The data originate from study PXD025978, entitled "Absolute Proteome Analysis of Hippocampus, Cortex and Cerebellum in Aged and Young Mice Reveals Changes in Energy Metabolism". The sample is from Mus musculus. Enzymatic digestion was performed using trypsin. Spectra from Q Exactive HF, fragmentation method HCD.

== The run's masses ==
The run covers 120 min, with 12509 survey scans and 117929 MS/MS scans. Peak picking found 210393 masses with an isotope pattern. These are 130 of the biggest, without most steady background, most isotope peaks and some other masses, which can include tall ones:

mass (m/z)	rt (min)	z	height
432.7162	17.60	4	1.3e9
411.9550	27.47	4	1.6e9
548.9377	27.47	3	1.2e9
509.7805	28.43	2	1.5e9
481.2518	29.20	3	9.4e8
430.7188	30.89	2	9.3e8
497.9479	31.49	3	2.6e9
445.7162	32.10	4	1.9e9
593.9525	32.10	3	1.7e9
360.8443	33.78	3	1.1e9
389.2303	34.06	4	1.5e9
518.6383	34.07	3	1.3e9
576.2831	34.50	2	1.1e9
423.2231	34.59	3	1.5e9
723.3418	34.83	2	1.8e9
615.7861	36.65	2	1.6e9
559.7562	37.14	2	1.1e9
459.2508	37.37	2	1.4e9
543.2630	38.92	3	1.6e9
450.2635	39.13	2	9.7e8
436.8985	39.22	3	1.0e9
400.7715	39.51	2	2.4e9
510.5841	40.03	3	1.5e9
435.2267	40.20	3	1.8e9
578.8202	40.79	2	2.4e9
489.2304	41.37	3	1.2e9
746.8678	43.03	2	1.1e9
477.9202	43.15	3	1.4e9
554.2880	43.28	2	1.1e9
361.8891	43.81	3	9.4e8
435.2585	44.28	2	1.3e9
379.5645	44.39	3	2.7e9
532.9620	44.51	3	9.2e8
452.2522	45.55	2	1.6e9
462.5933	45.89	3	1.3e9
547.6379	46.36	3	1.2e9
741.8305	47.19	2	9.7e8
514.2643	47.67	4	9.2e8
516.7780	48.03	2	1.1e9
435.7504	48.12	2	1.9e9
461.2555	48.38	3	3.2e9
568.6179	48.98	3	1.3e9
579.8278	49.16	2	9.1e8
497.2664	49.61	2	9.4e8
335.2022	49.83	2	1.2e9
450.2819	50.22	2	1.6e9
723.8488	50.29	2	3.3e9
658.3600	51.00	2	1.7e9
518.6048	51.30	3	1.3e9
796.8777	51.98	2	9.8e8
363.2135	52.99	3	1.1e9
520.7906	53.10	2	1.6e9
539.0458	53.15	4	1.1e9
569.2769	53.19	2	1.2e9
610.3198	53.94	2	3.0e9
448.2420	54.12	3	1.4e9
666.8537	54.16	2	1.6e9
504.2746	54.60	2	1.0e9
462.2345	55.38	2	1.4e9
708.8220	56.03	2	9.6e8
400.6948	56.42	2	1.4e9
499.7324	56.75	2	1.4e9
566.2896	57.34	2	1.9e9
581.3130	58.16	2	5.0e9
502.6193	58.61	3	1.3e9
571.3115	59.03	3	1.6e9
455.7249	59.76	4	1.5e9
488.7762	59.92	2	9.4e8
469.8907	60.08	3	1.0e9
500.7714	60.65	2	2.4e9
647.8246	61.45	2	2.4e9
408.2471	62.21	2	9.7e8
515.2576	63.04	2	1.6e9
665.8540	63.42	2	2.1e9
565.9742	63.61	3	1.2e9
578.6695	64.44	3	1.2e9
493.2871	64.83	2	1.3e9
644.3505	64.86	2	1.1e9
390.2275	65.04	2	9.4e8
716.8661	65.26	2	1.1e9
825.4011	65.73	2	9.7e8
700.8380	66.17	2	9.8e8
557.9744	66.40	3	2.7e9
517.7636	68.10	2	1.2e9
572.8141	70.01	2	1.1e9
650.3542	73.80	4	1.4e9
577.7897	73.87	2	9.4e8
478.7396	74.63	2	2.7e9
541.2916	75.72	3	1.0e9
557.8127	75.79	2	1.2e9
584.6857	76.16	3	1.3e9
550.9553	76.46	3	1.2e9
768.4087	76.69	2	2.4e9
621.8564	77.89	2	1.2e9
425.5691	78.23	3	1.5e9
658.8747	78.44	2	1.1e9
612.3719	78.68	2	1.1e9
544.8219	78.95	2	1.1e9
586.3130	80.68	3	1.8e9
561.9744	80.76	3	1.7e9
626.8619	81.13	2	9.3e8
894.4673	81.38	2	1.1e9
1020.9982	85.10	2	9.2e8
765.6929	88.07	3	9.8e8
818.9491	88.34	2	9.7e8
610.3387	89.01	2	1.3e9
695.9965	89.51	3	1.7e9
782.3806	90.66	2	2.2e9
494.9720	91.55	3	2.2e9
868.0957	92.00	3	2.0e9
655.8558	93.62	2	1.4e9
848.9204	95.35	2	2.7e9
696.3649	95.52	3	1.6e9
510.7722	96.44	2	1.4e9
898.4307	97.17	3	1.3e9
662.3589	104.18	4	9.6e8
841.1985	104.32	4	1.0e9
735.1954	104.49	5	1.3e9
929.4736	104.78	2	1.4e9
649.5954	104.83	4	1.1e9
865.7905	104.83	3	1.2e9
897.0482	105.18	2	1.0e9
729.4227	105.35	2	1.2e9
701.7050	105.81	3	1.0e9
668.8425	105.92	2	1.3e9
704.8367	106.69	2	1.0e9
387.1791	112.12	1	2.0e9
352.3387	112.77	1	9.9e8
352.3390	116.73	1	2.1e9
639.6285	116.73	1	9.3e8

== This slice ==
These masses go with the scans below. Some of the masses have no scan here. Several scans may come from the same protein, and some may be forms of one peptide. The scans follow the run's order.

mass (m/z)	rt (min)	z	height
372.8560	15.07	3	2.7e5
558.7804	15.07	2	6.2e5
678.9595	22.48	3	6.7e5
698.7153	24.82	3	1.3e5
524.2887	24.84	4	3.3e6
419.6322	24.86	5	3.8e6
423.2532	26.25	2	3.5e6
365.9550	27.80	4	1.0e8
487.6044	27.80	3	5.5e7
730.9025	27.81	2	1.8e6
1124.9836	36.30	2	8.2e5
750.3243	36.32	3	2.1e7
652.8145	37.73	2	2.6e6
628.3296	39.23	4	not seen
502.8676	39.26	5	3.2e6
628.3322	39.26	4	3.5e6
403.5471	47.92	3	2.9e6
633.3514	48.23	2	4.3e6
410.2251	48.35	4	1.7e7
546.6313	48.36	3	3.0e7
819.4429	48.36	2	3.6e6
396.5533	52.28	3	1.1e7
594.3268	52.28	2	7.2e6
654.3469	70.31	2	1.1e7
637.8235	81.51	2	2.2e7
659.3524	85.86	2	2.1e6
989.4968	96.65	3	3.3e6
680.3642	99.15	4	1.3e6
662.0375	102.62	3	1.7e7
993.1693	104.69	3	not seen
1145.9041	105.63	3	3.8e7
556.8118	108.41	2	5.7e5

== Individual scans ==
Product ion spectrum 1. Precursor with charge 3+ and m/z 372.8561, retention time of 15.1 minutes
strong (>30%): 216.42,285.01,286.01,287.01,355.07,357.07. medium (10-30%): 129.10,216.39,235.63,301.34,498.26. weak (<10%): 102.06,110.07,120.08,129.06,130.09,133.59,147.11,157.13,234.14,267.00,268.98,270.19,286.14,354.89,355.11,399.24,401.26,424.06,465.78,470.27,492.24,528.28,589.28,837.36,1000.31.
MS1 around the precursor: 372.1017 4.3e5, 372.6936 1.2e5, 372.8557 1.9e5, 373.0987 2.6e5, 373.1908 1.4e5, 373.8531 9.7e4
Match: RLEEPEESK
Confidence in the match: 90%
Runners-up: n/a
Interpreted peaks:
mz,ion
147.11,y1
234.14,y2
589.28,y5
270.19,b2
399.24,b3
528.28,b4
129.10,y1-H2O
130.09,y1-NH3
286.14,y5-H2O^2
102.06,imm. E

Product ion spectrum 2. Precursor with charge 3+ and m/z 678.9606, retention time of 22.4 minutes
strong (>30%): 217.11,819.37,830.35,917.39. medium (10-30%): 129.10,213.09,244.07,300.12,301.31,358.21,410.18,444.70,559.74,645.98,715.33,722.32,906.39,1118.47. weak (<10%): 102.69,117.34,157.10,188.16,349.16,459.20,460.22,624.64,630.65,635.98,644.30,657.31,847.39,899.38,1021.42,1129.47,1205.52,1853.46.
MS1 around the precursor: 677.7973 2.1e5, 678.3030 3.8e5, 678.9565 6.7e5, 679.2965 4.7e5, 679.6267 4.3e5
Match: SRSEPSADSPDSPSSCSPNK
Confidence in the match: 99%
Runners-up: n/a
Interpreted peaks:
mz,ion
358.21,y3
722.32,y7
819.37,y8
410.18,y8^2
906.39,y9
1021.42,y10
1118.47,y11
559.74,y11^2
1205.52,y12
460.22,b4
644.30,b6
715.33,b7
830.35,b8
917.39,b9
459.20,b9^2
1129.47,b11
129.10,y1-H2O
444.70,y9-H2O^2
349.16,b7-H2O^2
899.38,b9-H2O
213.09,internal PD
300.12,internal DSP

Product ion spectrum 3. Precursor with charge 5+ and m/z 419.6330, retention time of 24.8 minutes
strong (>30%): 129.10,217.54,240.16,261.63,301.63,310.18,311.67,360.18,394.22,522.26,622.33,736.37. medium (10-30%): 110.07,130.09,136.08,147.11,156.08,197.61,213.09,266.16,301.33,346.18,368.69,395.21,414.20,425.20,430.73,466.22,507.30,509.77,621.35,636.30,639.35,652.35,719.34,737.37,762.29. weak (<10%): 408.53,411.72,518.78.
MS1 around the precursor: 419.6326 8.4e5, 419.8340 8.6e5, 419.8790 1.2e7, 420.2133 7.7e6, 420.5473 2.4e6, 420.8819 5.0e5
Match: IERQGTHITVVAHSRPVGH
Confidence in the match: 80%
Runners-up: something else 20%
Interpreted peaks:
mz,ion
156.08,y1
652.35,y6
395.21,y7^2
430.73,y8^2
411.72,b7^2
518.78,b9^2
509.77,b9-H2O^2
110.07,imm. H

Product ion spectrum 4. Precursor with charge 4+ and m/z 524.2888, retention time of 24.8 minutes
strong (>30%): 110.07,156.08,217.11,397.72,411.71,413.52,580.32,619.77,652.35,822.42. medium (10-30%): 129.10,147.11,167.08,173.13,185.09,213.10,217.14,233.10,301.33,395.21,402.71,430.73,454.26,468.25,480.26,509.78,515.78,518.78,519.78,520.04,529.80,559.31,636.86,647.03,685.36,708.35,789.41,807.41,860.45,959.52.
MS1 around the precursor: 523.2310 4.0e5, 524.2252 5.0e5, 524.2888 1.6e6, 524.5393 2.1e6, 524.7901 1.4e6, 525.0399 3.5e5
Match: IERQGTHITVVAHSRPVGH
Confidence in the match: 99%
Runners-up: n/a
Interpreted peaks:
mz,ion
156.08,y1
213.10,y2
652.35,y6
789.41,y7
395.21,y7^2
860.45,y8
430.73,y8^2
959.52,y9
480.26,y9^2
529.80,y10^2
580.32,y11^2
636.86,y12^2
685.36,b6
822.42,b7
411.71,b7^2
468.25,b8^2
518.78,b9^2
647.03,b18^3
402.71,b7-H2O^2
509.78,b9-H2O^2
559.31,b10-H2O^2
519.78,precursor-H2O^4
520.04,precursor-NH3^4
110.07,imm. H

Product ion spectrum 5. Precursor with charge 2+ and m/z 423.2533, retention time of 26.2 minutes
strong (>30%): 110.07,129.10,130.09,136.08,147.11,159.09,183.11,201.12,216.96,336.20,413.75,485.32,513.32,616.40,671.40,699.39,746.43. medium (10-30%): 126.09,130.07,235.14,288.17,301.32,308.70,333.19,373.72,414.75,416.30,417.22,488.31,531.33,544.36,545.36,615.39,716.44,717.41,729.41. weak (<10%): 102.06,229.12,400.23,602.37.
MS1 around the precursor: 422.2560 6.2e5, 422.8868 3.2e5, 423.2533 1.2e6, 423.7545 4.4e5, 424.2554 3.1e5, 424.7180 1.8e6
Match: VSRGLWK
Confidence in the match: 90%
Runners-up: n/a
Interpreted peaks:
mz,ion
147.11,y1
333.19,y2
746.43,y6
373.72,y6^2
400.23,b4
513.32,b5
699.39,b6
129.10,y1-H2O
130.09,y1-NH3
729.41,y6-NH3
485.32,a5
671.40,a6
159.09,imm. W

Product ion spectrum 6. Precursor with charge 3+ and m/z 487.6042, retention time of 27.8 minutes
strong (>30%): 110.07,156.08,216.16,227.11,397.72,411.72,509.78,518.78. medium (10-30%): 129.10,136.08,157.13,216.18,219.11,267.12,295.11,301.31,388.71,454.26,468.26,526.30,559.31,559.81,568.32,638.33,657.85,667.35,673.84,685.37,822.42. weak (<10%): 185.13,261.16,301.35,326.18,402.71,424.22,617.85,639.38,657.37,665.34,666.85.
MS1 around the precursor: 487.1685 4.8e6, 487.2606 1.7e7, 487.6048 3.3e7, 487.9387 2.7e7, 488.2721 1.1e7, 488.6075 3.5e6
Against scan 4, the neutral mass is about 633.34 Da lighter. The peaks in common include that scan's b6, b7, b7^2, b8^2, b9^2 and y1. Moved by the same mass: scan 4's y8 to 227.11 (y2 here), y9 to 326.18 (y3 here).
Match: IERQGTHITVVAH
Confidence in the match: 99%
Runners-up: n/a
Interpreted peaks:
mz,ion
156.08,y1
227.11,y2
326.18,y3
526.30,y5
639.38,y6
685.37,b6
822.42,b7
411.72,b7^2
468.26,b8^2
518.78,b9^2
568.32,b10^2
617.85,b11^2
667.35,b6-H2O
402.71,b7-H2O^2
509.78,b9-H2O^2
559.31,b10-H2O^2
559.81,b10-NH3^2
657.37,a6
110.07,imm. H

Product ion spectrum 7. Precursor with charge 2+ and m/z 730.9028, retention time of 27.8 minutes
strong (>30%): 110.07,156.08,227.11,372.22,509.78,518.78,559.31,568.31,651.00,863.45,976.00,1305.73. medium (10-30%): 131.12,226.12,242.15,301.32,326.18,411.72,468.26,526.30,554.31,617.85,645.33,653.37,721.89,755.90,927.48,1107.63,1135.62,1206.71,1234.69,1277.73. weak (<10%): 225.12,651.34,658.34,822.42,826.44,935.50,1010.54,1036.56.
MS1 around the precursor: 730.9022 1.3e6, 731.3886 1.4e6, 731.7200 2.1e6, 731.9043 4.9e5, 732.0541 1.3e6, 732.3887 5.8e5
The same neutral mass as scan 6, at another charge and at about the same time. Recurring here: scan 6's b8^2, b9^2, b10^2, b11^2, y1, y2, y3 and y5.
Match: IERQGTHITVVAH
Confidence in the match: 99%
Runners-up: n/a
Interpreted peaks:
mz,ion
156.08,y1
227.11,y2
326.18,y3
526.30,y5
822.42,b7
411.72,b7^2
935.50,b8
468.26,b8^2
1036.56,b9
518.78,b9^2
1135.62,b10
568.31,b10^2
1234.69,b11
617.85,b11^2
1305.73,b12
653.37,b12^2
225.12,b2-H2O
509.78,b9-H2O^2
559.31,b10-H2O^2
1107.63,a10
1277.73,a12
721.89,precursor-H2O^2
110.07,imm. H

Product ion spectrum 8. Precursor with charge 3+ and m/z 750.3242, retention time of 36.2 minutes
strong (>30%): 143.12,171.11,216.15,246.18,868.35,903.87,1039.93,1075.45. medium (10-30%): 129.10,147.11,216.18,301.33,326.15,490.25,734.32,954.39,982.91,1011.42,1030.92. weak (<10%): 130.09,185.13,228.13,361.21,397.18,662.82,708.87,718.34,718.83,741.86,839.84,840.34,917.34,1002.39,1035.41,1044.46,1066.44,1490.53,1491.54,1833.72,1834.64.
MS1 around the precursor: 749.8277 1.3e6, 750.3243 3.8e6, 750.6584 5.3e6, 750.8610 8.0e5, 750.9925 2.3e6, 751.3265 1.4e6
Match: VAGGGTAGGDRWEGEDEDEDVK
Confidence in the match: 99%
Runners-up: n/a
Interpreted peaks:
mz,ion
147.11,y1
246.18,y2
361.21,y3
490.25,y4
734.32,y6
1035.41,y9
839.84,y14^2
868.35,y15^2
903.87,y16^2
954.39,y17^2
982.91,y18^2
1011.42,y19^2
1039.93,y20^2
1075.45,y21^2
171.11,b2
228.13,b3
1002.39,b20^2
129.10,y1-H2O
130.09,y1-NH3
1030.92,y20-H2O^2
1066.44,y21-H2O^2
143.12,a2
840.34,y14^2 isotope

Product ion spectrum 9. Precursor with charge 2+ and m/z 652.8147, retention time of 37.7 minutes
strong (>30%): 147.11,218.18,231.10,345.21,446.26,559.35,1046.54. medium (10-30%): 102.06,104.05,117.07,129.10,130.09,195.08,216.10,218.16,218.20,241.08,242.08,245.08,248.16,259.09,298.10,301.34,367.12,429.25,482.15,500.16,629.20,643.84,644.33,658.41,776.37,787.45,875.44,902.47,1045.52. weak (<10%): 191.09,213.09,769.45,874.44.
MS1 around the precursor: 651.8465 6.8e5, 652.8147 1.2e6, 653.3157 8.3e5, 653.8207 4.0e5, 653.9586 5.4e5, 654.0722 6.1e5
Match: EEGSDEVLTPTK
Confidence in the match: 99%
Runners-up: n/a
Interpreted peaks:
mz,ion
147.11,y1
248.16,y2
345.21,y3
446.26,y4
559.35,y5
658.41,y6
787.45,y7
902.47,y8
1046.54,y10
259.09,b2
129.10,y1-H2O
130.09,y1-NH3
769.45,y7-H2O
241.08,b2-H2O
298.10,b3-H2O
500.16,b5-H2O
629.20,b6-H2O
102.06,a1
231.10,a2
245.08,internal DE

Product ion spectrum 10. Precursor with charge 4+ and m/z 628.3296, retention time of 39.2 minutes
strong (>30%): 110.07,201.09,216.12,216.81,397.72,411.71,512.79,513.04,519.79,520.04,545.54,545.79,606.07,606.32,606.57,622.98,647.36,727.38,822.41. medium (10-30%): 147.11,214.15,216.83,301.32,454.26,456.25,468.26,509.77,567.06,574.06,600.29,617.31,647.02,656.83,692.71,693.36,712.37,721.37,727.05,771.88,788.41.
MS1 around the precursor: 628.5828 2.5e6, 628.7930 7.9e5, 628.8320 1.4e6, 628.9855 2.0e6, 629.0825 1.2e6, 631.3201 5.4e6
Relative to scan 4, this peptide measures about 416.16 Da heavier. Shared peaks include scan 4's b7^2, b8^2 and b18^3. Shifted by that mass, divided by the ion's charge: scan 4's y11^2 to 788.41 (y15^2 here).
Match: IERQGTHITVVAHSRPVGHCLEA
Confidence in the match: 60%
Runners-up: something else 40%
Interpreted peaks:
mz,ion
788.41,y15^2
411.71,b7^2
468.26,b8^2
647.02,b18^3
692.71,b19^3
727.05,b20^3
201.09,y2-H2O
509.77,b9-H2O^2
110.07,imm. H
647.36,b18^3 isotope
727.38,b20^3 isotope

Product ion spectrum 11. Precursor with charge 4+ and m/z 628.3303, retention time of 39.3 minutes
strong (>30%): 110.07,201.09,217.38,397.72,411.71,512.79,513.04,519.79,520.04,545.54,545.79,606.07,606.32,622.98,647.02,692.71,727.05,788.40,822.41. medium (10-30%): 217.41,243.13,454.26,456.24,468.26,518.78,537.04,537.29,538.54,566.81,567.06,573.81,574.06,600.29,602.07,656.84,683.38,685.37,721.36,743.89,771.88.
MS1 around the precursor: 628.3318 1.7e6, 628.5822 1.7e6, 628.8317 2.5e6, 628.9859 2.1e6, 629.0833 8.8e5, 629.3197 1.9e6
Against scan 4, the neutral mass is about 416.17 Da heavier. The peaks in common include scan 4's b6, b7^2, b8^2, b9^2 and b18^3. Shifted by that mass, divided by the ion's charge: that scan's y11^2 to 788.40 (y15^2 here).
Match: IERQGTHITVVAHSRPVGHCLEA
Confidence in the match: 90%
Runners-up: n/a
Interpreted peaks:
mz,ion
788.40,y15^2
243.13,b2
685.37,b6
411.71,b7^2
468.26,b8^2
518.78,b9^2
647.02,b18^3
692.71,b19^3
727.05,b20^3
201.09,y2-H2O
110.07,imm. H

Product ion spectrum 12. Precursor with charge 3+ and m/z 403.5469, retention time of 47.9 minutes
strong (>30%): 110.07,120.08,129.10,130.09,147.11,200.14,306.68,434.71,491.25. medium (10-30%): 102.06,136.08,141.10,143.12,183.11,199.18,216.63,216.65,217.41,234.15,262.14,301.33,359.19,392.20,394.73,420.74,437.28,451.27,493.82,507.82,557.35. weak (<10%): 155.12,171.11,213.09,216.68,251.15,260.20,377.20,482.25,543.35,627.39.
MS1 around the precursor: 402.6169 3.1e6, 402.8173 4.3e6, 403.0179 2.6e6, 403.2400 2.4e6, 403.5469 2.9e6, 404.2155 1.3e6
Match: NLLDRDTFSK
Confidence in the match: 99%
Runners-up: n/a
Interpreted peaks:
mz,ion
147.11,y1
234.15,y2
482.25,y4
377.20,y6^2
434.71,y7^2
491.25,y8^2
306.68,b5^2
129.10,y1-H2O
130.09,y1-NH3
200.14,a2
120.08,imm. F

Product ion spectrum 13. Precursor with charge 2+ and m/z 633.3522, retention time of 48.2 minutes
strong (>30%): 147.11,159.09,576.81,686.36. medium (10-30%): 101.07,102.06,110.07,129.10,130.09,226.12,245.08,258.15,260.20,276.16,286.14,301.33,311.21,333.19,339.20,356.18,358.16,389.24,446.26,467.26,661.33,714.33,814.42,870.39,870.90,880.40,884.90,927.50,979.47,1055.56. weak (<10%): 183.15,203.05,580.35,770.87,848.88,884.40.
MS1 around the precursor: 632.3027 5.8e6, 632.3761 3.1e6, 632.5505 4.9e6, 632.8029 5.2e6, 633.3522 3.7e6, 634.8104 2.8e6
Match: LPGALQPGASAAGR
Confidence in the match: 90%
Runners-up: n/a
Interpreted peaks:
mz,ion
686.36,y8
814.42,y9
927.50,y10
1055.56,y12
576.81,y13^2
339.20,b4
580.35,b6
183.15,a2
311.21,a4
226.12,internal PGA
467.26,internal PGALQ
101.07,imm. Q

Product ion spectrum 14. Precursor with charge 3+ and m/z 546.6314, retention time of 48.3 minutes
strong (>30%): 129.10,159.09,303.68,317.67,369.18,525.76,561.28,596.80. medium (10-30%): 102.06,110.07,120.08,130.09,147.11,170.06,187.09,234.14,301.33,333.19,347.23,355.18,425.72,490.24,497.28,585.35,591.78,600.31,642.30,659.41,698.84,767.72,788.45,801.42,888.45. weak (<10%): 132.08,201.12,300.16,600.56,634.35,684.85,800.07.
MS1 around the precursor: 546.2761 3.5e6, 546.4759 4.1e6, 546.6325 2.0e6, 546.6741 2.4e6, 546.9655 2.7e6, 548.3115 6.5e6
Match: SRPVGHCLEAAAVLSK
Confidence in the match: 99%
Runners-up: n/a
Interpreted peaks:
mz,ion
147.11,y1
234.14,y2
347.23,y3
659.41,y7
788.45,y8
497.28,b5
634.35,b6
317.67,b6^2
369.18,b7^2
425.72,b8^2
490.24,b9^2
525.76,b10^2
561.28,b11^2
596.80,b12^2
129.10,y1-H2O
130.09,y1-NH3
201.12,internal LS
102.06,imm. E
110.07,imm. H

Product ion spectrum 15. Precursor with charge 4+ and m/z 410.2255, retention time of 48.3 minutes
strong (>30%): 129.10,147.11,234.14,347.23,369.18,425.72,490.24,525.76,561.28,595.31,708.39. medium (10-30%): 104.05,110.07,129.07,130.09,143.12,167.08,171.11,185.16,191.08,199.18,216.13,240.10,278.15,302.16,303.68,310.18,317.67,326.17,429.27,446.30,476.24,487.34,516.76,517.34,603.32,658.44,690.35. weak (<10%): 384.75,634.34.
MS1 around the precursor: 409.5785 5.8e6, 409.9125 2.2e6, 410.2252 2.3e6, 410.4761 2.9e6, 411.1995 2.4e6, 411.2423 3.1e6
Same neutral mass as scan 14, at another charge and at about the same time. Shared peaks include scan 14's b7^2, b8^2, b9^2, b10^2, b11^2, y1, y2 and y3.
Match: SRPVGHCLEAAAVLSK
Confidence in the match: 99%
Runners-up: n/a
Interpreted peaks:
mz,ion
147.11,y1
234.14,y2
347.23,y3
446.30,y4
517.34,y5
634.34,b6
317.67,b6^2
369.18,b7^2
425.72,b8^2
490.24,b9^2
525.76,b10^2
561.28,b11^2
129.10,y1-H2O
130.09,y1-NH3
216.13,y2-H2O
429.27,y4-NH3
516.76,b10-H2O^2
143.12,internal AV-CO
171.11,internal AV
110.07,imm. H

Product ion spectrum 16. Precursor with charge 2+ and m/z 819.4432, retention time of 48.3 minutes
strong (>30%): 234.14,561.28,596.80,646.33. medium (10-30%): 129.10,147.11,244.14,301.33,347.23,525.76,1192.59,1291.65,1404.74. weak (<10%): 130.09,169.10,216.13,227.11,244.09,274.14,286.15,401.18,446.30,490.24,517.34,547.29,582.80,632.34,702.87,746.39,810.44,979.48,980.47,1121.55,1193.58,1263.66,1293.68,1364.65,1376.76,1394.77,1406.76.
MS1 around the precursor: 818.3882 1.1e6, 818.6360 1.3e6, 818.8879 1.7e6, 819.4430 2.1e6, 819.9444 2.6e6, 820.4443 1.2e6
Same neutral mass as scan 14, in a different charge state and at about the same time. Shared peaks include that scan's b9^2, b10^2, b11^2, b12^2, y1, y2 and y3.
Match: SRPVGHCLEAAAVLSK
Confidence in the match: 99%
Runners-up: n/a
Interpreted peaks:
mz,ion
147.11,y1
234.14,y2
347.23,y3
446.30,y4
517.34,y5
244.14,b2
979.48,b9
490.24,b9^2
525.76,b10^2
1121.55,b11
561.28,b11^2
1192.59,b12
596.80,b12^2
1291.65,b13
646.33,b13^2
1404.74,b14
702.87,b14^2
746.39,b15^2
129.10,y1-H2O
130.09,y1-NH3
216.13,y2-H2O
227.11,b2-NH3
1263.66,a13
810.44,precursor-H2O^2

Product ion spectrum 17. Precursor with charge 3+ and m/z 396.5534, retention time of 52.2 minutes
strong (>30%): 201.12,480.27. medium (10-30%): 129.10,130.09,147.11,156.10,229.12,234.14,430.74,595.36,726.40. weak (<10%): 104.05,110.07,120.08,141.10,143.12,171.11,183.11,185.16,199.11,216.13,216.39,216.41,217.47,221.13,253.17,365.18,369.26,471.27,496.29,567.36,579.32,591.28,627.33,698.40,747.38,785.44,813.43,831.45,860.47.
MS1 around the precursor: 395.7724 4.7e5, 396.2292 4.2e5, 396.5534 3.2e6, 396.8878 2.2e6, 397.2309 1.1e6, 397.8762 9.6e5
Match: DIVLRPEMSK
Confidence in the match: 99%
Runners-up: n/a
Interpreted peaks:
mz,ion
147.11,y1
234.14,y2
365.18,y3
591.28,y5
747.38,y6
860.47,y7
430.74,y7^2
480.27,y8^2
229.12,b2
129.10,y1-H2O
130.09,y1-NH3
216.13,y2-H2O
471.27,y8-H2O^2
201.12,a2
369.26,internal VLR
496.29,internal LRPE
104.05,imm. M

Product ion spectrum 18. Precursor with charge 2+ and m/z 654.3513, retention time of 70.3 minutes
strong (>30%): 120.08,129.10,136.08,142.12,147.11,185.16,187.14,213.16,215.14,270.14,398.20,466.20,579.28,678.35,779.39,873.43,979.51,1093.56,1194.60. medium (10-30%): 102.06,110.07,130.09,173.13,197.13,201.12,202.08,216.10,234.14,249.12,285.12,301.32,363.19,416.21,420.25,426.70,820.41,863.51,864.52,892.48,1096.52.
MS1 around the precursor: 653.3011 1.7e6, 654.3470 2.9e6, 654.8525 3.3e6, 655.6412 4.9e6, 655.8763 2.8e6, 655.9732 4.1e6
Match: ITNSLTVLCSEK
Confidence in the match: 90%
Runners-up: n/a
Interpreted peaks:
mz,ion
147.11,y1
363.19,y3
466.20,y4
579.28,y5
678.35,y6
779.39,y7
892.48,y8
979.51,y9
1093.56,y10
1194.60,y11
215.14,b2
416.21,b4
129.10,y1-H2O
130.09,y1-NH3
197.13,b2-H2O
398.20,b4-H2O
187.14,a2
173.13,internal SL-CO
185.16,internal VL-CO
201.12,internal SL
202.08,internal NS
213.16,internal VL
216.10,internal TN
102.06,imm. E

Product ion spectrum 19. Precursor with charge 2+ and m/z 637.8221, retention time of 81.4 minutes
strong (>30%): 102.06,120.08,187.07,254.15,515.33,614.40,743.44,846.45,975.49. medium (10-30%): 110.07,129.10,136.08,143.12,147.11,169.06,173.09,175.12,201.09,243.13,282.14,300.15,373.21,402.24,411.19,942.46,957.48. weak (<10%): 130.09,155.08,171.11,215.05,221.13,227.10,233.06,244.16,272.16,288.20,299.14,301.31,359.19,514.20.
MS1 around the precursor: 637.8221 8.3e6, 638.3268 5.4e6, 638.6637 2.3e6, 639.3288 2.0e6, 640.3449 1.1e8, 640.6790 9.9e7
Match: EGIECEVINLR
Confidence in the match: 99%
Runners-up: n/a
Interpreted peaks:
mz,ion
175.12,y1
288.20,y2
402.24,y3
515.33,y4
614.40,y5
743.44,y6
846.45,y7
975.49,y8
187.07,b2
300.15,b3
957.48,y8-H2O
169.06,b2-H2O
282.14,b3-H2O
411.19,b4-H2O
514.20,b5-H2O
102.06,a1
272.16,a3
143.12,internal GI-CO
171.11,internal GI
215.05,internal EC-H2O
233.06,internal EC
243.13,internal IE

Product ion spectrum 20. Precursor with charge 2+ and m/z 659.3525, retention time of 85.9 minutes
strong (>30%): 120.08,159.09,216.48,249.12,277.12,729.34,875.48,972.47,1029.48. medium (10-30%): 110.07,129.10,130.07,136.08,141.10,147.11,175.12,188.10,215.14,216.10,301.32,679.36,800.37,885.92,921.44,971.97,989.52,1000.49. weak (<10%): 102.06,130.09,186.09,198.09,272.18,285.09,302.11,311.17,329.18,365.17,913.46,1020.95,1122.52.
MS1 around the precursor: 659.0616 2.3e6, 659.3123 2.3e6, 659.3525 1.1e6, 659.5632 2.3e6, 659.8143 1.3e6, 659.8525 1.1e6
Match: NTLNPVWQAFK
Confidence in the match: 99%
Runners-up: n/a
Interpreted peaks:
mz,ion
147.11,y1
679.36,y5
875.48,y7
989.52,y8
216.10,b2
329.18,b3
129.10,y1-H2O
130.09,y1-NH3
198.09,b2-H2O
311.17,b3-H2O
188.10,a2
120.08,imm. F
159.09,imm. W
Probable second peptide in the scan: FEIWDTAGQERYHSLAPMYYR, 4+, precursor 659.06. Ions: y1 175.12, b2 277.12, y5 729.34, y6 800.37, y7 913.46, y8 1000.49

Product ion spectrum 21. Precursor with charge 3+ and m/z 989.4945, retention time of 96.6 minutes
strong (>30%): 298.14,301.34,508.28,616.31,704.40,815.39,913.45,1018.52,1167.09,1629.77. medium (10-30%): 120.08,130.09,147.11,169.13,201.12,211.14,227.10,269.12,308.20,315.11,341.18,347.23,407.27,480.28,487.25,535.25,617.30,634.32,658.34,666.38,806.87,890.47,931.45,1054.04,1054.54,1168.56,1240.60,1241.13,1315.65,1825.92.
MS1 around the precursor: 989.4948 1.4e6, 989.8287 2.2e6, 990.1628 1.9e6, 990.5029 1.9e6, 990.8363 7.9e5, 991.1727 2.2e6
Match: VTGTQFPEAPLPVPCNPNDVSHGYVTVK
Confidence in the match: 90%
Runners-up: n/a
Interpreted peaks:
mz,ion
147.11,y1
347.23,y3
666.38,y6
890.47,y8
1315.65,y12
658.34,y12^2
1629.77,y15
815.39,y15^2
913.45,y17^2
1018.52,y19^2
1054.04,y20^2
1167.09,y22^2
1240.60,y23^2
201.12,b2
487.25,b5
634.32,b6
931.45,b9
130.09,y1-NH3
806.87,y15-NH3^2
341.18,b4-H2O
616.31,b6-H2O
617.30,b6-NH3
211.14,internal PL
227.10,internal PE
298.14,internal PEA
308.20,internal PLP
315.11,internal PCN
407.27,internal PLPV
508.28,internal PEAPL
120.08,imm. F
1054.54,y20^2 isotope

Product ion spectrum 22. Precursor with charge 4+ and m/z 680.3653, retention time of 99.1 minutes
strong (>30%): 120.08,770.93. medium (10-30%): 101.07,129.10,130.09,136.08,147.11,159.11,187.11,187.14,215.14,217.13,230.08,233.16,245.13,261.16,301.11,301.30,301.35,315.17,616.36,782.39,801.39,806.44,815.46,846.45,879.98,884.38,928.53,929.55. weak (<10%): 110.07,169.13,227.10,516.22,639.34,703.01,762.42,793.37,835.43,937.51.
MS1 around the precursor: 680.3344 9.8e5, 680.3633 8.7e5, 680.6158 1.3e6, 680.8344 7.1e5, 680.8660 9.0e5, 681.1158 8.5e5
Match: SVQLYGPTNFAPVINHVARYASSVK
Confidence in the match: 90%
Runners-up: n/a
Interpreted peaks:
mz,ion
147.11,y1
770.93,y14^2
806.44,y15^2
879.98,y16^2
187.11,b2
315.17,b3
846.45,b8
129.10,y1-H2O
130.09,y1-NH3
762.42,y14-NH3^2
159.11,a2
101.07,imm. Q
110.07,imm. H
120.08,imm. F
136.08,imm. Y

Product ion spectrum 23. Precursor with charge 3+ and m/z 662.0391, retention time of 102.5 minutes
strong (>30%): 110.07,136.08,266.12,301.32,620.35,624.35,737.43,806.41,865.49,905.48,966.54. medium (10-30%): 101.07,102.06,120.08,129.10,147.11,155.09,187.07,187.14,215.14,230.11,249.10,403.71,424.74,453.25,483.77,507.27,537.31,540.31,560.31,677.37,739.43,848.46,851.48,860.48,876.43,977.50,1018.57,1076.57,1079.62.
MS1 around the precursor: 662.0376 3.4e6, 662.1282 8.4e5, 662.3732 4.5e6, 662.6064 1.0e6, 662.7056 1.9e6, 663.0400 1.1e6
Match: unidentified

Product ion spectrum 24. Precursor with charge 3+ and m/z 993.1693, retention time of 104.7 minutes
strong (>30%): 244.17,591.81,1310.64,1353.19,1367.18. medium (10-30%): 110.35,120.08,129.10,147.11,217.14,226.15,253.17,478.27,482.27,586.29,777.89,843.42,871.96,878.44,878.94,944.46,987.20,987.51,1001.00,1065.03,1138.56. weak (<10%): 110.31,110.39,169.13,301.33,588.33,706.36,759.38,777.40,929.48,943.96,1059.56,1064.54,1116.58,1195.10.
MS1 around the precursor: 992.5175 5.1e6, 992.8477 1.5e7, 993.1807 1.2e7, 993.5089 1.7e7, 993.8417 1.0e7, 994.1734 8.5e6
Match: IMEGPAFNFLDAPAVRVTGADVPMPYAK
Confidence in the match: 90%
Runners-up: n/a
Interpreted peaks:
mz,ion
147.11,y1
478.27,y4
706.36,y6
871.96,y17^2
929.48,y18^2
1059.56,y20^2
1116.58,y21^2
1367.18,y26^2
129.10,y1-H2O
217.14,a2
120.08,imm. F

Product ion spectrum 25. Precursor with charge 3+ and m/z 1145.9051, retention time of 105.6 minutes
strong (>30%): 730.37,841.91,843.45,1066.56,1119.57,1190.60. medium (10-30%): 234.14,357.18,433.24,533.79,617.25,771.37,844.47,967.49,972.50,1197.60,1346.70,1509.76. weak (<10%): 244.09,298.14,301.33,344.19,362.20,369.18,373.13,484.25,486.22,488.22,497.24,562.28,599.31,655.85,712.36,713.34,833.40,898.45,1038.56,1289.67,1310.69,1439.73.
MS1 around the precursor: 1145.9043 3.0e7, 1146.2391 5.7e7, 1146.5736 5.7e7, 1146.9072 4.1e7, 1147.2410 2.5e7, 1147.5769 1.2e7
Match: SAIRDNNPVVMLENELMYGVAFELPAEAQSK
Confidence in the match: 99%
Runners-up: n/a
Interpreted peaks:
mz,ion
234.14,y2
362.20,y3
433.24,y4
562.28,y5
730.37,y7
843.45,y8
972.50,y9
1119.57,y10
1190.60,y11
1289.67,y12
1346.70,y13
1509.76,y14
771.37,b7
967.49,b9
484.25,b9^2
1066.56,b10
533.79,b10^2
1197.60,b11
1310.69,b12
655.85,b12^2
1439.73,b13
841.91,b15^2
898.45,b16^2
344.19,y3-H2O
712.36,y7-H2O
713.34,y7-NH3
357.18,y7-NH3^2
833.40,b15-NH3^2
1038.56,a10
244.09,internal EN
298.14,internal PAE
369.18,internal PAEA
373.13,internal ENE
486.22,internal LENE
488.22,internal MLEN
497.24,internal PAEAQ

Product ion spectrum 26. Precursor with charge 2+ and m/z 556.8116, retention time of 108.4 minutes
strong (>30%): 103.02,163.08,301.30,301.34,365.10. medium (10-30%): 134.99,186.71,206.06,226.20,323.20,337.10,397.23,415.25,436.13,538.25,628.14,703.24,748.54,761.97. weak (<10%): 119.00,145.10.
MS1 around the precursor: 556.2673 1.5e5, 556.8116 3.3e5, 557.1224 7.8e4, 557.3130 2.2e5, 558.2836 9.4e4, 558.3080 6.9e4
Match: no reliable match

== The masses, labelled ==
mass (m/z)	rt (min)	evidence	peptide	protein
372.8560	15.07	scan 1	RLEEPEESK	Eif3j1 (or a close relative)
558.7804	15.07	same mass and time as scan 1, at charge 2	RLEEPEESK	Eif3j1 (or a close relative)
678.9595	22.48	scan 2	SRSEPSADSPDSPSSCSPNK	Nhsl1
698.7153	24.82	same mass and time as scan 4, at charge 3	IERQGTHITVVAHSRPVGH	Pdhb
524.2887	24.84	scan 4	IERQGTHITVVAHSRPVGH	Pdhb
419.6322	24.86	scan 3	IERQGTHITVVAHSRPVGH (uncertain)	Pdhb, if the peptide is right
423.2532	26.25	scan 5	VSRGLWK	Pdhb
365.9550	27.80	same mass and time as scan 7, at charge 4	IERQGTHITVVAH	Pdhb
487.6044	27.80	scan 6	IERQGTHITVVAH	Pdhb
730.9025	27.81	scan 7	IERQGTHITVVAH	Pdhb
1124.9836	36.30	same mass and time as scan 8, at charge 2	VAGGGTAGGDRWEGEDEDEDVK	Eif3j1 (or a close relative)
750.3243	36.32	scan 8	VAGGGTAGGDRWEGEDEDEDVK	Eif3j1 (or a close relative)
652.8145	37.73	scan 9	EEGSDEVLTPTK	Nhsl1
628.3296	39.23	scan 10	IERQGTHITVVAHSRPVGHCLEA (uncertain)	Pdhb, if the peptide is right
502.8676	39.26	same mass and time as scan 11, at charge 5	IERQGTHITVVAHSRPVGHCLEA	Pdhb
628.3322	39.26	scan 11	IERQGTHITVVAHSRPVGHCLEA	Pdhb
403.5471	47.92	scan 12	NLLDRDTFSK	Cpne8
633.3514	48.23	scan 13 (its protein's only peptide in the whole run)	LPGALQPGASAAGR	Membrane-associated guanylate kinase, WW and PDZ domain-containing protein 2 (Q80TU0) (rests on one peptide)
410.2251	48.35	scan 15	SRPVGHCLEAAAVLSK	Pdhb
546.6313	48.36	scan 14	SRPVGHCLEAAAVLSK	Pdhb
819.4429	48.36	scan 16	SRPVGHCLEAAAVLSK	Pdhb
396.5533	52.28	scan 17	DIVLRPEMSK	Ephx2
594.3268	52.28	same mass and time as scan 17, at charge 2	DIVLRPEMSK	Ephx2
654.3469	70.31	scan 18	ITNSLTVLCSEK	Eif3j1 (or a close relative)
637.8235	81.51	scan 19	EGIECEVINLR	Pdhb
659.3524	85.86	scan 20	NTLNPVWQAFK	Cpne8
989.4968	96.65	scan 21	VTGTQFPEAPLPVPCNPNDVSHGYVTVK	Ephx2
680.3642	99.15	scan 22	SVQLYGPTNFAPVINHVARYASSVK	Cpne8
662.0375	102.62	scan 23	not assigned	-
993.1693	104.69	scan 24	IMEGPAFNFLDAPAVRVTGADVPMPYAK	Pdhb
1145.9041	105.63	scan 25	SAIRDNNPVVMLENELMYGVAFELPAEAQSK	Pdhb
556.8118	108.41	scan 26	not assigned	-

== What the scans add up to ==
- Scans 1, 8 and 18: 3 peptides of Eukaryotic translation initiation factor 3 subunit J-A (Eif3j1, Q3UGC7). These scans cover residues 31-52, 101-109 and 202-213 of its 261 residues. Each could also come from a close relative.
- Scans 2 and 9: 2 peptides of NHS-like protein 1 (Nhsl1, Q8CAF4). These scans cover residues 1329-1340 and 1443-1462 of its 1587 residues.
- Scans 4, 5, 6, 7, 11, 14, 15, 16, 19, 24 and 25: 8 peptides of Pyruvate dehydrogenase E1 component subunit beta, mitochondrial (Pdhb, Q9D051). These scans cover residues 69-75, 189-219, 230-269 and 309-336 of its 359 residues. Scans 3 and 10 may belong here too.
- Scans 12, 20 and 22: 3 peptides of Copine-8 (Cpne8, Q9DC53). These scans cover residues 47-56, 217-227 and 419-443 of its 577 residues.
- Scans 17 and 21: 2 peptides of Bifunctional epoxide hydrolase 2 (Ephx2, P34914). These scans cover residues 216-243 and 495-504 of its 554 residues.